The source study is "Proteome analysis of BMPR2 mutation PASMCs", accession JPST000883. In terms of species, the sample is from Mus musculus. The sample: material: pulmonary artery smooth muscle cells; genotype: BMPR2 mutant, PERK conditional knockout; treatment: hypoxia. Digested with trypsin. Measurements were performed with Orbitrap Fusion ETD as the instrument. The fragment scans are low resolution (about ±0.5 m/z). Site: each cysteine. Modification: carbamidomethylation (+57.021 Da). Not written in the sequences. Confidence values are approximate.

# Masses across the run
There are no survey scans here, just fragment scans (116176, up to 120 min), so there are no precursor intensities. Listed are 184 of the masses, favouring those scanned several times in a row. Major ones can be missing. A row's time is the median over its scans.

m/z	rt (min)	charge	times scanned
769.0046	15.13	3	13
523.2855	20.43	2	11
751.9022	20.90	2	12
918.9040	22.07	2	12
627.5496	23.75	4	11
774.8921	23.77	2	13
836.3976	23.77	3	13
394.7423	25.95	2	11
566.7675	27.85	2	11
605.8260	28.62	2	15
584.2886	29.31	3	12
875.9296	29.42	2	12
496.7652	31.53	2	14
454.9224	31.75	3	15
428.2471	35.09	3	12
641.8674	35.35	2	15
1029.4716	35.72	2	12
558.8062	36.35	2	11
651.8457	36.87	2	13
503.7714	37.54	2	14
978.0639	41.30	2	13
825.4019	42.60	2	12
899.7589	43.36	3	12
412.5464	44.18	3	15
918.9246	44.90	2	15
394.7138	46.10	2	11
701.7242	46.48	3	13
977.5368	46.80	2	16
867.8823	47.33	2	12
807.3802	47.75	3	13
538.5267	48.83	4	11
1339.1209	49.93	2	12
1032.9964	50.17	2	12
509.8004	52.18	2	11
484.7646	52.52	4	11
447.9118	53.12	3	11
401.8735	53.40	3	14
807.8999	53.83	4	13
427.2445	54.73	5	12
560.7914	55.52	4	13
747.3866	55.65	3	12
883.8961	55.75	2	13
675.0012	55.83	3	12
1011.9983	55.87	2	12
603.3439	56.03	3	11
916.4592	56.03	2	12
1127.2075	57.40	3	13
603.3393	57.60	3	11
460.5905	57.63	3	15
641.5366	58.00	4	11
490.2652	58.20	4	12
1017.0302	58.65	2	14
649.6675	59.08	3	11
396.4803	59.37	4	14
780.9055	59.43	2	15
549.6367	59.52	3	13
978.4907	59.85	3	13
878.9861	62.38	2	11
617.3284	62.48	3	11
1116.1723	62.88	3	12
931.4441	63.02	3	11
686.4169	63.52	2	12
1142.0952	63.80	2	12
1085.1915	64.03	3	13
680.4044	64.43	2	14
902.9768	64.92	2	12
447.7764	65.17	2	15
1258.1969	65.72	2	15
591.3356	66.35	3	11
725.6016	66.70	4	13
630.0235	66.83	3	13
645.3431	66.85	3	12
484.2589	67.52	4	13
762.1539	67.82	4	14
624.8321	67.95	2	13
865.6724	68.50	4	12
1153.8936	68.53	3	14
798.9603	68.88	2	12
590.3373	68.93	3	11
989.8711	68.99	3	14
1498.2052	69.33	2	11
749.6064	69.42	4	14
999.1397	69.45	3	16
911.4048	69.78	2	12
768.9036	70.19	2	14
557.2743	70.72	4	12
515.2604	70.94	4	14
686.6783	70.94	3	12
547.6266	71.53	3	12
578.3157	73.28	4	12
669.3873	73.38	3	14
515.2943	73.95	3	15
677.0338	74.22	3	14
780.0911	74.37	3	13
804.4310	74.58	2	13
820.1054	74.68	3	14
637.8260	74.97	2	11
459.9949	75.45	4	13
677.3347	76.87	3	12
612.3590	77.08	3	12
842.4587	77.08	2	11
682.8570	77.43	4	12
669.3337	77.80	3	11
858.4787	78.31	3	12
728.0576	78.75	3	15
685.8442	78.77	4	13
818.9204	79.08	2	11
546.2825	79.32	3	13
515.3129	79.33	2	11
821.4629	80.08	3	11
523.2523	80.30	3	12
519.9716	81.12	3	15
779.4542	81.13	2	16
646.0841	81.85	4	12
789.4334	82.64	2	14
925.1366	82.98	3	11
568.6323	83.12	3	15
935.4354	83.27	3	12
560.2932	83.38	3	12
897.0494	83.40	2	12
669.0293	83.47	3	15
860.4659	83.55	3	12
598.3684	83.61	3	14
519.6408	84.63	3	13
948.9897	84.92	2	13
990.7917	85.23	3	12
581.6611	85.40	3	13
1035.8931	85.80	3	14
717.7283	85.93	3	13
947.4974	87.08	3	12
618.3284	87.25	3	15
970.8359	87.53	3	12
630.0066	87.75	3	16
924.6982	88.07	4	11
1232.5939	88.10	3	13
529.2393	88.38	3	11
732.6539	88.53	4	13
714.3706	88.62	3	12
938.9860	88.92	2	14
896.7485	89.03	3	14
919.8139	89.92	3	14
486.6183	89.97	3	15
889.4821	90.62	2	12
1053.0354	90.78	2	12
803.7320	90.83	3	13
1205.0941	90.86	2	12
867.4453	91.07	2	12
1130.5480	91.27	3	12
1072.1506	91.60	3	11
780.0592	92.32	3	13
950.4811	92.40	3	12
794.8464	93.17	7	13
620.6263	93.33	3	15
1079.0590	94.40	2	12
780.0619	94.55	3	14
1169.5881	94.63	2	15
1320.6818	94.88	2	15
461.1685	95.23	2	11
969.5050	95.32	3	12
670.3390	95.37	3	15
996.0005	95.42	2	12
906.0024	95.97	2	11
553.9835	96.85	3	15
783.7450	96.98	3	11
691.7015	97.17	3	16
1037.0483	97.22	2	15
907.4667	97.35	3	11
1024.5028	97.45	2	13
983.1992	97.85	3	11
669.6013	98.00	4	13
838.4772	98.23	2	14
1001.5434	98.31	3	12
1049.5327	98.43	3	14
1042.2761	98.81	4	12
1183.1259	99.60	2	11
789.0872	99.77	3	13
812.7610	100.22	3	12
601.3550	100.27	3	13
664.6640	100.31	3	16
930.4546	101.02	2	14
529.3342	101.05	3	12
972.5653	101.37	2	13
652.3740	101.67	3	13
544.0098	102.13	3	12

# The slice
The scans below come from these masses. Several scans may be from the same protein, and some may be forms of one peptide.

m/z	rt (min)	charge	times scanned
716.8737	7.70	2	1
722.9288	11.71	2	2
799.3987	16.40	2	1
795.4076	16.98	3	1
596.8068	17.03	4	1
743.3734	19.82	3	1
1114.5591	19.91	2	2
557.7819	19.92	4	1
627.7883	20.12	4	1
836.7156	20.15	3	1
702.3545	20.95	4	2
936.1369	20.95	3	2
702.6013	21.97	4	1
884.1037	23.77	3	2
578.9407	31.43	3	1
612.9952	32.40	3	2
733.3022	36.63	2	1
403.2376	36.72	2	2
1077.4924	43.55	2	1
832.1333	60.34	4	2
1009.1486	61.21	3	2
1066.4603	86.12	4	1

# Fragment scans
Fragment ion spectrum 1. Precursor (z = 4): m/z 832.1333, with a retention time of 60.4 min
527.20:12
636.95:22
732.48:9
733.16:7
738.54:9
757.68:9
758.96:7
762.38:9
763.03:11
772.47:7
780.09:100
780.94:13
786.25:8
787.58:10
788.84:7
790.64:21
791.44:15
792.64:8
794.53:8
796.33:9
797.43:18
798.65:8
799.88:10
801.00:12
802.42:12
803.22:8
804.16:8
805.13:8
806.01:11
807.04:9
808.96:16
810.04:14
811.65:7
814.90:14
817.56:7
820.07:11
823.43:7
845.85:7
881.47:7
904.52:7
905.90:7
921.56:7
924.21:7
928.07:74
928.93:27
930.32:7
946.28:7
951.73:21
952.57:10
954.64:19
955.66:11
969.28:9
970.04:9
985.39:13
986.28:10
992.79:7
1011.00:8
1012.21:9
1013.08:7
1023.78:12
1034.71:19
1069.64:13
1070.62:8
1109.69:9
Ion assignments: 797.43: y8; 905.90: y19^2; 954.64: y20^2; 1012.21: y21^2; 1069.64: y22^2; 780.09: y24^3; 928.07: y28^3; 1034.71: b21^2; 527.20: b6-H2O
Plausible peptides:
* [+42.0106]-AGSDTAPFLSQADDPDDGPAPGHPGLPGPMGNPK - 90%
Protein: Protein spinster homolog 1 (Spns1, Q8R0G7)

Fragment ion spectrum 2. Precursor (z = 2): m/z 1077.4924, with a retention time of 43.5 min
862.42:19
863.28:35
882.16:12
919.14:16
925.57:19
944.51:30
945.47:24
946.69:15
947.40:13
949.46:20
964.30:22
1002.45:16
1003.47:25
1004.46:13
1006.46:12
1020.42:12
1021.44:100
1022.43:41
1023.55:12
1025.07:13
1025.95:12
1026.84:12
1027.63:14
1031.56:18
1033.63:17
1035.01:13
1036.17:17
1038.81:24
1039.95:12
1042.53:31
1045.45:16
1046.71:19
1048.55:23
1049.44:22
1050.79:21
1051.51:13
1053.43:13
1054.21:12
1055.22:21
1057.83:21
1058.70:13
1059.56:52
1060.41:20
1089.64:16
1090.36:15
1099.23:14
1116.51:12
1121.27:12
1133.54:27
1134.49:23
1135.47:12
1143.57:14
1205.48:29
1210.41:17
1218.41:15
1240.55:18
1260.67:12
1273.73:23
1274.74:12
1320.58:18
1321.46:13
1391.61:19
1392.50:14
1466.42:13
Ion assignments: 863.28: y8; 964.30: y9; 1021.44: y10; 1134.49: y11; 1205.48: y12; 1320.58: y13; 1391.61: y14; 949.46: b9; 1020.42: b10; 1133.54: b11; 1002.45: b10-H2O; 947.40: y9-NH3 or y19^2; 1116.51: b11-NH3 or y11-H2O; 1022.43: y10 13C; 1135.47: y11 13C; 1321.46: y13 13C; 1392.50: y14 13C
Plausible peptides:
* LFQEGSTADALGTGADGQMER - 90%
Protein: Interleukin-6 receptor subunit beta (Il6st, Q00560)

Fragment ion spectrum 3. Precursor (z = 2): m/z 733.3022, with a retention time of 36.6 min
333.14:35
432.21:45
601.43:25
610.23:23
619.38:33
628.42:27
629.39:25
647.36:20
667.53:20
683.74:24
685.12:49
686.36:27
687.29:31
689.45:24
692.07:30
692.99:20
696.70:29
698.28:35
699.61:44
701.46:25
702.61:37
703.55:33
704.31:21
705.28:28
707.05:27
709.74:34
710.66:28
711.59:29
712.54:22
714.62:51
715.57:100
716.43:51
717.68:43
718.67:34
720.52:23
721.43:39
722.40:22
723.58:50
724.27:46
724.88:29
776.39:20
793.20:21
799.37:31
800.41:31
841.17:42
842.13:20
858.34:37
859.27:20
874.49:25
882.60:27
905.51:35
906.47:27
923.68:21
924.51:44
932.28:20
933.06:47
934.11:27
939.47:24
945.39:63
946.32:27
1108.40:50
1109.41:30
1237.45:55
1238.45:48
Ion assignments: 698.28: y6; 858.34: y7; 945.39: y8; 1108.40: y9; 1237.45: y10; 619.38: y10^2; 683.74: y11^2; 724.27: precursor-H2O^2; 859.27: y7 13C; 946.32: y8 13C; 1109.41: y9 13C; 1238.45: y10 13C
Plausible peptides:
* VEEYSCEFGSMK - 99%
Protein: Solute carrier family 25 member 3 (Slc25a3, Q8VEM8)

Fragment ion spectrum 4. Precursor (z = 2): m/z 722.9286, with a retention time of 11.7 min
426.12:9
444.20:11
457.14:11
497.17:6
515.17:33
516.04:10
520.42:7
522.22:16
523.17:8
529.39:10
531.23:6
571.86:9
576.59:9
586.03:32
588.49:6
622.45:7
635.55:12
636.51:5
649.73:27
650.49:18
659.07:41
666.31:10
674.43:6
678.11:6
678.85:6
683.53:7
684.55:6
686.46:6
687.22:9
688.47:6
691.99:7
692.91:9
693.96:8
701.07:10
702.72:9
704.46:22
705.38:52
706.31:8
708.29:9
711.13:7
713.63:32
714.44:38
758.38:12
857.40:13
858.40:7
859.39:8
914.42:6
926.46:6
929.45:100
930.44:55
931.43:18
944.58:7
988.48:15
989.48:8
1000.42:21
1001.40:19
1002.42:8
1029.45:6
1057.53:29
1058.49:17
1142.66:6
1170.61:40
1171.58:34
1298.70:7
Ion assignments: 944.58: y8; 929.45: b8; 1170.61: b10; 586.03: b10^2; 1298.70: b11; 926.46: y8-H2O; 1029.45: a9; 1142.66: a10; 529.39: y9^2 or b9^2; 1057.53: b9 or y9; 713.63: precursor-H2O^2; 930.44: b8 13C; 1171.58: b10 13C
Plausible peptides:
* HIHLMPLSQIKK - 60%
Protein: Protein ECT2 (Ect2, Q07139), if the peptide is right

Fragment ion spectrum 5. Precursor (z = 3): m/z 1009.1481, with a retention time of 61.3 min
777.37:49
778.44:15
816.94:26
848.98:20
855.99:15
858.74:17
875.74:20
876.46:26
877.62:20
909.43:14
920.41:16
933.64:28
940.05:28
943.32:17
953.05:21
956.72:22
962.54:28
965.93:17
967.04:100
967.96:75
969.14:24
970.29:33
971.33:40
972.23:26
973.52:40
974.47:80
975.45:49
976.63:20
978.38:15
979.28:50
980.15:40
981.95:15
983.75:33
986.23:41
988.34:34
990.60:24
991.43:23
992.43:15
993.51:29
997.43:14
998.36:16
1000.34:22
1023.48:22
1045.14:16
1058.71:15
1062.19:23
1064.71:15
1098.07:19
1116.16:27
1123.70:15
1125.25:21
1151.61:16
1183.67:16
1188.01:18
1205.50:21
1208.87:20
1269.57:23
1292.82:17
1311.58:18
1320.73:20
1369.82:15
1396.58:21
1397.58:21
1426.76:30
Ion assignments: 777.37: y6; 876.46: y7; 1023.48: y8; 1151.61: y9; 1396.58: y12; 1125.25: b21^2; 1269.57: b23^2; 1369.82: b25^2; 778.44: y6 13C; 1397.58: y12 13C
Plausible peptides:
* KAETPASVEETEEDLSGTQFVCETVIR - 90%
Protein: Next to BRCA1 gene 1 protein (Nbr1, P97432)

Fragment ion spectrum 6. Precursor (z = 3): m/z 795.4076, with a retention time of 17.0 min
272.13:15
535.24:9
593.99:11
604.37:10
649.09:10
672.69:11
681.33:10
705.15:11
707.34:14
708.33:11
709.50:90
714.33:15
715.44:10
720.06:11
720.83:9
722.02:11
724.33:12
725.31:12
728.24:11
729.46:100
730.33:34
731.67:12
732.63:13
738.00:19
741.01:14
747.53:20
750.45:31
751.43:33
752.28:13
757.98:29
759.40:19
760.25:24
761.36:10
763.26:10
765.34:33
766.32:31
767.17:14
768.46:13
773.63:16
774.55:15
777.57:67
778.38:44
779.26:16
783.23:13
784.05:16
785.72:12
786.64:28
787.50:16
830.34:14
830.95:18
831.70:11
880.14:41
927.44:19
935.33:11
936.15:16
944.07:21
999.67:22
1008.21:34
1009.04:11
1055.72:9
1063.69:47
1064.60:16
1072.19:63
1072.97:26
Ion assignments: 604.37: y10^2; 729.46: y12^2; 830.34: y14^2; 880.14: y15^2; 944.07: y16^2; 1008.21: y17^2; 1072.19: y18^2; 757.98: y19^3; 927.44: b8; 714.33: y6-H2O; 707.34: b6-H2O
Plausible peptides:
* LKQQQVSDHISQPYGSEQRR - 99%
Protein: Interleukin-6 receptor subunit beta (Il6st, Q00560)

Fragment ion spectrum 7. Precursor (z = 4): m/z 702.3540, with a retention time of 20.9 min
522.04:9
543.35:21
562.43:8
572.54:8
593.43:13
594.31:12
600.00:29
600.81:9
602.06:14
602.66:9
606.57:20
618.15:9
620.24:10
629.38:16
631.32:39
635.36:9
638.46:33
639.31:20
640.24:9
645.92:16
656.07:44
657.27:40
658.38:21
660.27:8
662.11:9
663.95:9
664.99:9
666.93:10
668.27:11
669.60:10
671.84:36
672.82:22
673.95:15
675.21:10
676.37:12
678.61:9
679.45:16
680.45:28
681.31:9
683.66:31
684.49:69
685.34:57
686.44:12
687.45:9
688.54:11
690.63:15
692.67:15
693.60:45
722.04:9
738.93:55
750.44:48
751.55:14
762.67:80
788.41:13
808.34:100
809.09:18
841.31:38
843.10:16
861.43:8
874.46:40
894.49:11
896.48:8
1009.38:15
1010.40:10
Ion assignments: 693.60: y13^2; 722.04: y14^2; 750.44: y15^2; 843.10: y17^2; 638.46: y19^3; 738.93: y22^3; 762.67: y23^3; 808.34: y24^3; 841.31: y25^3; 874.46: y26^3; 593.43: b6; 894.49: b9; 1009.38: b10; 1010.40: b10 13C
Plausible peptides:
* SVVVHAGEDDLGKGGNQASLQNGNAGRR - 99%
Protein: Extracellular superoxide dismutase [Cu-Zn] (Sod3, O09164)

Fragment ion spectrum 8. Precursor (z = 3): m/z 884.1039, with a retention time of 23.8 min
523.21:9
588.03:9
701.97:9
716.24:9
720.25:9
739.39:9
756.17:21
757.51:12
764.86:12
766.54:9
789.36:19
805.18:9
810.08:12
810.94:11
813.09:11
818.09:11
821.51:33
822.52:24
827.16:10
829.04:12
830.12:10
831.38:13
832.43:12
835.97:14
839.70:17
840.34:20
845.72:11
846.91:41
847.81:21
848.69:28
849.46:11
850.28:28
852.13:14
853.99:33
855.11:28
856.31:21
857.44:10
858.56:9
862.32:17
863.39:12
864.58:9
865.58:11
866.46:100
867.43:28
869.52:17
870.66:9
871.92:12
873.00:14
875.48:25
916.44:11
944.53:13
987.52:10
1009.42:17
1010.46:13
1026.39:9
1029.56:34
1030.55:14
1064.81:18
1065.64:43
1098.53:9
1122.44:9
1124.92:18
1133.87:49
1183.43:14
Ion assignments: 716.24: y7; 916.44: y9; 987.52: y10; 764.86: y16^2; 821.51: y17^2; 1029.56: y21^2; 1133.87: y23^2; 1009.42: b10; 1122.44: b11; 866.46: a9; 1010.46: b10 13C
Plausible peptides:
* SVVVHAGEDDLGKGGNQASLQNGNAGR - 90%
Protein: Extracellular superoxide dismutase [Cu-Zn] (Sod3, O09164)

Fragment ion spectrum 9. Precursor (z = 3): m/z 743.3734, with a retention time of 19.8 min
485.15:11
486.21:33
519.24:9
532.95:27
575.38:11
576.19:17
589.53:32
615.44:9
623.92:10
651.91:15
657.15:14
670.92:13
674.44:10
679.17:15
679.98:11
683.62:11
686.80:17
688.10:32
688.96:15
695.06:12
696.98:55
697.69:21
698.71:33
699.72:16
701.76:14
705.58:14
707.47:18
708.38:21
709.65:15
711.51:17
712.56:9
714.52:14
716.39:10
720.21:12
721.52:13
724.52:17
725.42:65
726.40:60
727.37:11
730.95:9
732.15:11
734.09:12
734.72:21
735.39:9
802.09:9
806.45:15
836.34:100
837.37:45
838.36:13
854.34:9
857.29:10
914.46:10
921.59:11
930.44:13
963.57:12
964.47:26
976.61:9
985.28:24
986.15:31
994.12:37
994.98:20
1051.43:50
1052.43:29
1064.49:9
Ion assignments: 519.24: y4; 576.19: y5; 836.34: y7; 964.47: y8; 1051.43: y9; 802.09: y14^2; 994.12: y17^2; 725.42: b6; 1064.49: b9; 532.95: b9^2; 589.53: b10^2; 696.98: b12^2; 963.57: b17^2; 708.38: b6-NH3; 837.37: y7 13C; 1052.43: y9 13C
Plausible peptides:
* LKQQQVSDHISQPYGSEQR - 99%
Protein: Interleukin-6 receptor subunit beta (Il6st, Q00560)

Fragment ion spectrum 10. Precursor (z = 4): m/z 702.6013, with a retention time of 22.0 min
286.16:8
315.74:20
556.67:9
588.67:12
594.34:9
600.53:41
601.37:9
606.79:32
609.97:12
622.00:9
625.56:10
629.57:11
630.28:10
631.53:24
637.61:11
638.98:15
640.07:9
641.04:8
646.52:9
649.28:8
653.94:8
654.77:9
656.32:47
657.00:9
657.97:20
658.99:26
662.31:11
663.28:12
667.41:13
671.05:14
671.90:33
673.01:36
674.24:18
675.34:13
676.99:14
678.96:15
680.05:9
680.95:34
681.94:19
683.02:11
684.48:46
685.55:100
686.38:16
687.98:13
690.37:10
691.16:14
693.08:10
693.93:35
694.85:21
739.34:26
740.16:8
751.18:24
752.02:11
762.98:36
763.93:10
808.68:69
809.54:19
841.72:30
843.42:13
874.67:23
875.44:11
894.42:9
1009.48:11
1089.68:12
Against scan 7, the neutral mass is about 0.99 Da heavier. The peaks in common include that scan's b9, b10, y13^2, y17^2, y23^3, y24^3 and y25^3.
Ion assignments: 630.28: y6; 693.93: y13^2; 751.18: y15^2; 843.42: y17^2; 600.53: y18^3; 762.98: y23^3; 808.68: y24^3; 841.72: y25^3; 286.16: b3; 894.42: b9; 1009.48: b10; 1089.68: b22^2
Plausible peptides:
* SVVVHAGEDDLGKGGNQASLQN[+0.9840]GNAGRR - 80%
* SVVVHAGEDDLGKGGN[+0.9840]QASLQNGNAGRR - 5%
Localization is not certain.
Protein: Extracellular superoxide dismutase [Cu-Zn] (Sod3, O09164)

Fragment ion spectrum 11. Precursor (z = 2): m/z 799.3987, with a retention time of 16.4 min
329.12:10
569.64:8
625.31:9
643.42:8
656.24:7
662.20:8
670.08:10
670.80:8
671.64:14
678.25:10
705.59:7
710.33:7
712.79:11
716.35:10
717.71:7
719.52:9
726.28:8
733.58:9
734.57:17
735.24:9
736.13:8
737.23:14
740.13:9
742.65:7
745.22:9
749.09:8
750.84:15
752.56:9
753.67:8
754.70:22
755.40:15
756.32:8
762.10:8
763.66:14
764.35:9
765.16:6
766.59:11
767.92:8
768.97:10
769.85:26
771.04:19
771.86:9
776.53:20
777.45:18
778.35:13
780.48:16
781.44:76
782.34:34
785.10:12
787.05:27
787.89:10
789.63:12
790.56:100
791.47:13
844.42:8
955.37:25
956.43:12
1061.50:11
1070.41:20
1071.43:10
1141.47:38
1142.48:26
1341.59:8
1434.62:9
Ion assignments: 755.40: y6; 955.37: y8; 1070.41: y9; 1141.47: y10; 670.80: y12^2; 329.12: b3; 643.42: b6; 737.23: y6-H2O; 625.31: b6-H2O; 1434.62: b13-NH3; 790.56: precursor-H2O^2; 756.32: y6 13C; 956.43: y8 13C; 1071.43: y9 13C; 1142.48: y10 13C
Plausible peptides:
* EKAKADAECYTALK - 99%
Protein: Erlin-2 (Erlin2, Q8BFZ9)

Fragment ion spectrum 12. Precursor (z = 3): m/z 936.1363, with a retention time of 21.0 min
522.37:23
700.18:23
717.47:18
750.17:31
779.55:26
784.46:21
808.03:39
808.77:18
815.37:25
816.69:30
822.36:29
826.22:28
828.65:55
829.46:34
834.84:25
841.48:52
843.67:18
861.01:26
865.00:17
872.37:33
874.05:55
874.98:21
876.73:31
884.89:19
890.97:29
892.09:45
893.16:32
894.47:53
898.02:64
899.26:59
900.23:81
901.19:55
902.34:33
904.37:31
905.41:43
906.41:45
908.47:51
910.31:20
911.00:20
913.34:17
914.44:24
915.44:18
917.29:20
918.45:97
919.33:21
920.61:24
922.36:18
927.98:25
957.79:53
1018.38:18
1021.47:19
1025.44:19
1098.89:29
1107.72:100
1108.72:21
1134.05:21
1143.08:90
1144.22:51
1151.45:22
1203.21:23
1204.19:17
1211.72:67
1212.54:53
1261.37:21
Against scan 8, this peptide measures about 156.10 Da heavier. Shifted by that mass, divided by the ion's charge: that scan's y7 to 872.37 (y8 here), y21^2 to 1107.72 (y22^2 here), y23^2 to 1211.72 (y24^2 here).
Ion assignments: 872.37: y8; 1107.72: y22^2; 1143.08: y23^2; 1211.72: y24^2; 1261.37: y25^2; 522.37: b5; 779.55: b8; 894.47: b9; 826.22: b26^3
Plausible peptides:
* SVVVHAGEDDLGKGGNQASLQNGNAGRR - 90%
Protein: Extracellular superoxide dismutase [Cu-Zn] (Sod3, O09164)

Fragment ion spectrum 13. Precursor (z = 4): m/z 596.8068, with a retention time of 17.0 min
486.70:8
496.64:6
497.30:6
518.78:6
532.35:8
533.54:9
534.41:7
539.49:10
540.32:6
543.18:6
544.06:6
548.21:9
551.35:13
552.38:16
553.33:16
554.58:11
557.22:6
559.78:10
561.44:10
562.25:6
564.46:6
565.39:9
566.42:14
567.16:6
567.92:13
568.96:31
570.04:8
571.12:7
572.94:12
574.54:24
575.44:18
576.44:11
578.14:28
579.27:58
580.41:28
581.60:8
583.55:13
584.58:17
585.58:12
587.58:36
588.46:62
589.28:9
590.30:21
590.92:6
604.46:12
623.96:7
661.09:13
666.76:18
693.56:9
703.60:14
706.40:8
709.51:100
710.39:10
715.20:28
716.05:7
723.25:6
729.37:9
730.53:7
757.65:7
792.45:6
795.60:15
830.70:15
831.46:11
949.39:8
Same neutral mass as scan 6, in a different charge state and at about the same time. The peaks in common include scan 6's y10^2, y12^2 and y14^2.
Ion assignments: 588.46: y4; 604.46: y10^2; 661.09: y11^2; 729.37: y12^2; 830.70: y14^2
Plausible peptides:
* LKQQQVSDHISQPYGSEQRR - 99%
Protein: Interleukin-6 receptor subunit beta (Il6st, Q00560)

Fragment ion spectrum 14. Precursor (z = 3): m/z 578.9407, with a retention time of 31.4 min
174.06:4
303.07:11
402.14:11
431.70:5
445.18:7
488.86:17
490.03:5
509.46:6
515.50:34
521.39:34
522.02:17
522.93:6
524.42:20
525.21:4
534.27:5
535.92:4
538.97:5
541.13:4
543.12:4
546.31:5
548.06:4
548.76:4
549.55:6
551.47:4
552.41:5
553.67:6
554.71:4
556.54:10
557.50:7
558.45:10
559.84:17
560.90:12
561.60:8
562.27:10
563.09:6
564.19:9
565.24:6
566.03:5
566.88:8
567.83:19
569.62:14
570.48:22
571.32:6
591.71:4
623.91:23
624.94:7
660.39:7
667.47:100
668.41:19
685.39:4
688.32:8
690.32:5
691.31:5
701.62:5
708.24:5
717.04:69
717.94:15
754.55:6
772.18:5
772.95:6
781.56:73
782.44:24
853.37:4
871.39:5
Ion assignments: 488.86: y9^2; 524.42: y10^2; 559.84: y11^2; 623.91: y12^2; 667.47: y13^2; 717.04: y14^2; 781.56: y15^2; 521.39: y15^3; 174.06: b1; 303.07: b2; 402.14: b3; 688.32: b6; 515.50: y10-H2O^2 or y15-H2O^3
Plausible peptides:
* [+42.0106]-MEVSQAASGTDGVRER - 90%
Protein: Sarcoplasmic/endoplasmic reticulum calcium ATPase regulator ARLN (Arln, Q99M08)

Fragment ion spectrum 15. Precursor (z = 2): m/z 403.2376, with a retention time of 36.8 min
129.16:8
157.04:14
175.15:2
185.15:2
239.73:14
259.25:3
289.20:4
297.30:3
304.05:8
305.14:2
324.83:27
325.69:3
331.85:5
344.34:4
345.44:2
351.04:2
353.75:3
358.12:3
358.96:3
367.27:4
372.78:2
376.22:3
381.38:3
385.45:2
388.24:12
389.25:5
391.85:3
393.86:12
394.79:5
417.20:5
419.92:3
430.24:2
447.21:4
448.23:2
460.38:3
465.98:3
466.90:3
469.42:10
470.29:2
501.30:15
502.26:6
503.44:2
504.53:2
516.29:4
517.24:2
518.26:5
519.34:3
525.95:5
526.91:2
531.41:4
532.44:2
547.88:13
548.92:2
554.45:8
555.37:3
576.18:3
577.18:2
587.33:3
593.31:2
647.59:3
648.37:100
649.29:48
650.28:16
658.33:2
Ion assignments: 388.24: y4; 649.29: y7; 304.05: b2; 129.16: a1; 650.28: y7 13C
Plausible peptides:
* RFGGGALK - 75%
Protein: Rab-like protein 3 (Rabl3, Q9D4V7), if the peptide is right

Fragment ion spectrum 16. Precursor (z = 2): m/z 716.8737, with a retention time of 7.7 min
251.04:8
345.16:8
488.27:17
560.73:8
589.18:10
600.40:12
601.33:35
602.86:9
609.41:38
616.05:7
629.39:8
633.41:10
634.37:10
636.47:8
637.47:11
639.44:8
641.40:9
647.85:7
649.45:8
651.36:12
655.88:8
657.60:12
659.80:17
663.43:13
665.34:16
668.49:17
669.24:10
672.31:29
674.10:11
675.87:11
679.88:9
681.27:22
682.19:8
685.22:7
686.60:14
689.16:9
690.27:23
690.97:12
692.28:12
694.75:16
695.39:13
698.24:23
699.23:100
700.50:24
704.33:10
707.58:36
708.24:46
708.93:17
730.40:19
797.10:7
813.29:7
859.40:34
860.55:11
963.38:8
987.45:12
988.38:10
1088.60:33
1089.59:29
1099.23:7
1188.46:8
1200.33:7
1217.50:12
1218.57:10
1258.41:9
Ion assignments: 488.27: y4; 601.33: y5; 730.40: y6; 859.40: y7; 987.45: y8; 1088.60: y9; 1217.50: y10; 609.41: y10^2; 345.16: b3; 685.22: b6-H2O; 708.24: precursor-H2O^2; 860.55: y7 13C; 988.38: y8 13C; 1089.59: y9 13C; 1218.57: y10 13C
Plausible peptides:
* SKETQEELNKAR - 99%
Protein: Golgin subfamily A member 5 (Golga5, Q9QYE6)

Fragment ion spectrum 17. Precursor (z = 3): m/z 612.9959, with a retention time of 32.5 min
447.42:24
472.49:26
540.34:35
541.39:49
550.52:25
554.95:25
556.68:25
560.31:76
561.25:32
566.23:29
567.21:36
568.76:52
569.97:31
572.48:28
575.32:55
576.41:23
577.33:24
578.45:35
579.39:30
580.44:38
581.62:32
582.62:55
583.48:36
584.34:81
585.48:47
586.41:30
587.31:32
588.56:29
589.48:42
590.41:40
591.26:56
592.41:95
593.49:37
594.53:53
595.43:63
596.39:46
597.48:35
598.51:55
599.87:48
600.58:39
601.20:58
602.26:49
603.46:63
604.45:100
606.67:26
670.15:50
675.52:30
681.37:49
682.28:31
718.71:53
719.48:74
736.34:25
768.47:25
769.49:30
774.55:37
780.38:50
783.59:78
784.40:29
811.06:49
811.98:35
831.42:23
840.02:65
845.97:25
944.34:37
Ion assignments: 566.23: y4; 681.37: y5; 780.38: y6; 447.42: y7^2; 675.52: y11^2; 783.59: y13^2; 840.02: y14^2; 845.97: b15^2
Plausible peptides:
* ASLESAKQELVDYKQK - 99%
Protein: Golgin subfamily A member 5 (Golga5, Q9QYE6)

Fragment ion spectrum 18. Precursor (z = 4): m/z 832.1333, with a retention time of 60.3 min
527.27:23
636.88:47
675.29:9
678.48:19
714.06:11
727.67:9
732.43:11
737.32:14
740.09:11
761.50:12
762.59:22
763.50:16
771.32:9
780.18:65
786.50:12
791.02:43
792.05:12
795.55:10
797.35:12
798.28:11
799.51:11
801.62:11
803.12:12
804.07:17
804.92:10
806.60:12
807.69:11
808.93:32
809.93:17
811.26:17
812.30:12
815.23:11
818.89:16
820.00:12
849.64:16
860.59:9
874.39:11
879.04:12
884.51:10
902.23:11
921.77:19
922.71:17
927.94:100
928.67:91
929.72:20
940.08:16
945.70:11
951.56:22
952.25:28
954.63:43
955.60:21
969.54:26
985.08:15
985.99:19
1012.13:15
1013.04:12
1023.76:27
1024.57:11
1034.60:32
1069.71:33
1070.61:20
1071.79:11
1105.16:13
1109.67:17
Same precursor as scan 1 and at about the same time. Shared peaks include scan 1's b21^2, y8, y20^2, y21^2, y22^2 and y28^3.
Ion assignments: 797.35: y8; 791.02: y17^2; 954.63: y20^2; 636.88: y20^3; 1012.13: y21^2; 1069.71: y22^2; 1105.16: y23^2; 808.93: y25^3; 927.94: y28^3; 985.99: b20^2; 1034.60: b21^2; 771.32: b8-H2O
Plausible peptides:
* [+42.0106]-AGSDTAPFLSQADDPDDGPAPGHPGLPGPMGNPK - 90%
Protein: Protein spinster homolog 1 (Spns1, Q8R0G7)

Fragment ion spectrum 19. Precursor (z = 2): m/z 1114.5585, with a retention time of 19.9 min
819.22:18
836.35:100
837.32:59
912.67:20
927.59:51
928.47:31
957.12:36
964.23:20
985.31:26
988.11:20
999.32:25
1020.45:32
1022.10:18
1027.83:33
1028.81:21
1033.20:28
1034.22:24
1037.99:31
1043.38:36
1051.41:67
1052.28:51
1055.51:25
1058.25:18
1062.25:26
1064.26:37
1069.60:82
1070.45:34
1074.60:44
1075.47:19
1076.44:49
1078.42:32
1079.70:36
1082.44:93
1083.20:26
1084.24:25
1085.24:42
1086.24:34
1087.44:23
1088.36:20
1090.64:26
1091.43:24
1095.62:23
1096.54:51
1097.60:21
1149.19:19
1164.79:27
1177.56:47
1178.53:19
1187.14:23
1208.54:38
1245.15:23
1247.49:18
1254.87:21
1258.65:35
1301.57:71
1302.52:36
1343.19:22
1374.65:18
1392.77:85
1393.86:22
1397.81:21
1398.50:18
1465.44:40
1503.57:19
Ion assignments: 836.35: y7; 1051.41: y9; 1301.57: y11; 1503.57: y13; 1058.25: y18^2; 927.59: b8; 1177.56: b10; 1392.77: b12; 1374.65: b12-H2O; 837.32: y7 13C; 928.47: b8 13C; 1052.28: y9 13C; 1178.53: b10 13C; 1302.52: y11 13C; 1393.86: b12 13C
Plausible peptides:
* LKQQQVSDHISQPYGSEQR - 90%
Protein: Interleukin-6 receptor subunit beta (Il6st, Q00560)

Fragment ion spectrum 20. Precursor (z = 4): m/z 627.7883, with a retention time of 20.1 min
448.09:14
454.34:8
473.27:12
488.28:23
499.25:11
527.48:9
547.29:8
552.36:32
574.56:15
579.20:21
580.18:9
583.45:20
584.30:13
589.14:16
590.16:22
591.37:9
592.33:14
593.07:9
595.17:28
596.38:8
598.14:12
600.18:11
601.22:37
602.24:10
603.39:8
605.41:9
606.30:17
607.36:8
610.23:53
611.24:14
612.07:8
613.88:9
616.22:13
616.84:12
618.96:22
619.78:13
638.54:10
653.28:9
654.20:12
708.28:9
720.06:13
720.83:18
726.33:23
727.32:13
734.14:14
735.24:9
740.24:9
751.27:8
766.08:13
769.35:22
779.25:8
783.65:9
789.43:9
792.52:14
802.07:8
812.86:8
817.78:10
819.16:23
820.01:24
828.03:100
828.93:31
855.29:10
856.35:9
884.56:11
Ion assignments: 448.09: y3; 579.20: y4; 726.33: y5; 855.29: y6; 601.22: y14^3; 488.28: b5; 779.25: b8; 552.36: b15^3; 708.28: b7 or y5-H2O; 580.18: y4 13C; 727.32: y5 13C
Plausible peptides:
* AAAHHYGAQCDKTNKEFMLCR - 99%
Protein: NADH dehydrogenase [ubiquinone] 1 alpha subcomplex subunit 8 (Ndufa8, Q9DCJ5)

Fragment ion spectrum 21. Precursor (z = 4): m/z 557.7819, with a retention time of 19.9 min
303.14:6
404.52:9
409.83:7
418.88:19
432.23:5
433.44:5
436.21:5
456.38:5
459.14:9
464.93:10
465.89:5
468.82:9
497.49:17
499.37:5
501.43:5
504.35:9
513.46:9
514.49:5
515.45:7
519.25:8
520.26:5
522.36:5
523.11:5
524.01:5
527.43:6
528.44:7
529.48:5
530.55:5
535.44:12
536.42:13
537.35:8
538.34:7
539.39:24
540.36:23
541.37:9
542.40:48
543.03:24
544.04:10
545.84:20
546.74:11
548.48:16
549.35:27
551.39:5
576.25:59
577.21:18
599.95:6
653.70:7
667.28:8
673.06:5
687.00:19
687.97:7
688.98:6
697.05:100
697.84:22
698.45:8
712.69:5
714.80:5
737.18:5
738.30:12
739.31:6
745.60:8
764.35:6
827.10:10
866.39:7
Same neutral mass as scan 9, at another charge and at about the same time. Recurring here: that scan's b12^2, y4 and y5.
Ion assignments: 303.14: y2; 432.23: y3; 519.25: y4; 576.25: y5; 418.88: y7^2; 697.05: b12^2; 745.60: b13^2; 497.49: b13^3; 827.10: b14^2; 577.21: y5 13C
Plausible peptides:
* LKQQQVSDHISQPYGSEQR - 90%
Protein: Interleukin-6 receptor subunit beta (Il6st, Q00560)

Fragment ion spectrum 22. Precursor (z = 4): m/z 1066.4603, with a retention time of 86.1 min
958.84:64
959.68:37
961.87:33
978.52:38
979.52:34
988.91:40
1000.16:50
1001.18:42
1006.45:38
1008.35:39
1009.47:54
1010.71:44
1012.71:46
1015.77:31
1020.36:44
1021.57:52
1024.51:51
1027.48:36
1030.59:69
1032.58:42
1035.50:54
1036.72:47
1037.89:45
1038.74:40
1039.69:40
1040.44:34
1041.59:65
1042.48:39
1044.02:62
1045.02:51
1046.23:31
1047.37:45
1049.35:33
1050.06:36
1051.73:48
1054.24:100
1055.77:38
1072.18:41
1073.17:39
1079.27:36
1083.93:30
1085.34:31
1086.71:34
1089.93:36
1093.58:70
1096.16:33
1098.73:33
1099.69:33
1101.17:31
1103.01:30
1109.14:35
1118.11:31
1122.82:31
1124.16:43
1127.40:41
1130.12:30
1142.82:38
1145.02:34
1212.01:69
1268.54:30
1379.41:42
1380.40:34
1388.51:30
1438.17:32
Ion assignments: 988.91: b18^2; 1388.51: b13 or y22^2
Plausible peptides:
* TTEEPAPEQCSSAPCDTDQPQDKPPDWFTSYLEMFR at M+2 - 40%
Protein: Next to BRCA1 gene 1 protein (Nbr1, P97432), if the peptide is right

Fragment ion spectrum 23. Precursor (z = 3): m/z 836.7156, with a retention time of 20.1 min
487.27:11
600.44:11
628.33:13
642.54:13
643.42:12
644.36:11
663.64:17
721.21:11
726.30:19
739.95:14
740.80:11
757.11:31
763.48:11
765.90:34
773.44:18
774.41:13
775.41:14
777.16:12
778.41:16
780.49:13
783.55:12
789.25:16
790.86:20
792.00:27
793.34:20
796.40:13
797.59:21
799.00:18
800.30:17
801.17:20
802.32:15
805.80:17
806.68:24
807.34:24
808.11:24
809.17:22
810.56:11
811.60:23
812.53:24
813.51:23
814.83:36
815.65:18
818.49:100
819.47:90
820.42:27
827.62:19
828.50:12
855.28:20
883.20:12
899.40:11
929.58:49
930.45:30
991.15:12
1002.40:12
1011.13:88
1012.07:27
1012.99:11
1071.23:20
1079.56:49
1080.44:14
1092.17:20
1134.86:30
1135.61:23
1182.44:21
Ion assignments: 726.30: y5; 855.28: y6; 929.58: y15^2; 1011.13: y16^2; 1079.56: y17^2; 765.90: y18^3; 1182.44: b11; 763.48: b14^2; 827.62: b15^2; 818.49: b15-H2O^2
Plausible peptides:
* AAAHHYGAQCDKTNKEFMLCR - 90%
Protein: NADH dehydrogenase [ubiquinone] 1 alpha subcomplex subunit 8 (Ndufa8, Q9DCJ5)

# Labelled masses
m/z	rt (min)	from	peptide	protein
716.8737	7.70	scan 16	SKETQEELNKAR	Golga5
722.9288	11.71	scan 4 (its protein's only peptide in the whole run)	HIHLMPLSQIKK (uncertain)	Ect2, if the peptide is right (rests on one peptide)
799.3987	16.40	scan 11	EKAKADAECYTALK	Erlin2
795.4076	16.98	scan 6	LKQQQVSDHISQPYGSEQRR	Il6st
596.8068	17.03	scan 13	LKQQQVSDHISQPYGSEQRR	Il6st
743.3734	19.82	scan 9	LKQQQVSDHISQPYGSEQR	Il6st
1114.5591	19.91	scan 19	LKQQQVSDHISQPYGSEQR	Il6st
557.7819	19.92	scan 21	LKQQQVSDHISQPYGSEQR	Il6st
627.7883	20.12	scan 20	AAAHHYGAQCDKTNKEFMLCR	Ndufa8
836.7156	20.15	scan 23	AAAHHYGAQCDKTNKEFMLCR	Ndufa8
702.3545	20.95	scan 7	SVVVHAGEDDLGKGGNQASLQNGNAGRR	Sod3
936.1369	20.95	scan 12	SVVVHAGEDDLGKGGNQASLQNGNAGRR	Sod3
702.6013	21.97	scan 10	SVVVHAGEDDLGKGGNQASLQN[+0.9840]GNAGRR (site uncertain)	Sod3
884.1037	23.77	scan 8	SVVVHAGEDDLGKGGNQASLQNGNAGR	Sod3
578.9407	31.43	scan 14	[+42.0106]-MEVSQAASGTDGVRER	Arln
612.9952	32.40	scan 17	ASLESAKQELVDYKQK	Golga5
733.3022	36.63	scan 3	VEEYSCEFGSMK	Slc25a3
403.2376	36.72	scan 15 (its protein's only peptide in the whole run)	RFGGGALK (uncertain)	Rabl3, if the peptide is right (rests on one peptide)
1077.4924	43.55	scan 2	LFQEGSTADALGTGADGQMER	Il6st
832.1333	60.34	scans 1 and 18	[+42.0106]-AGSDTAPFLSQADDPDDGPAPGHPGLPGPMGNPK	Spns1
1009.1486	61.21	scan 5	KAETPASVEETEEDLSGTQFVCETVIR	Nbr1
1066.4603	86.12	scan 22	TTEEPAPEQCSSAPCDTDQPQDKPPDWFTSYLEMFR at M+2 (only a guess)	Nbr1, if the peptide is right

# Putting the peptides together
- Scans 2, 6, 9, 13, 19 and 21: 3 peptides of Interleukin-6 receptor subunit beta (Il6st, Q00560). These scans cover residues 846-886 of its 917 residues.
- Scans 7, 8, 10 and 12: 2 peptides of Extracellular superoxide dismutase [Cu-Zn] (Sod3, O09164). These scans cover residues 191-218 of its 251 residues.
- Scans 16 and 17: 2 peptides of Golgin subfamily A member 5 (Golga5, Q9QYE6). These scans cover residues 250-261 and 417-432 of its 729 residues.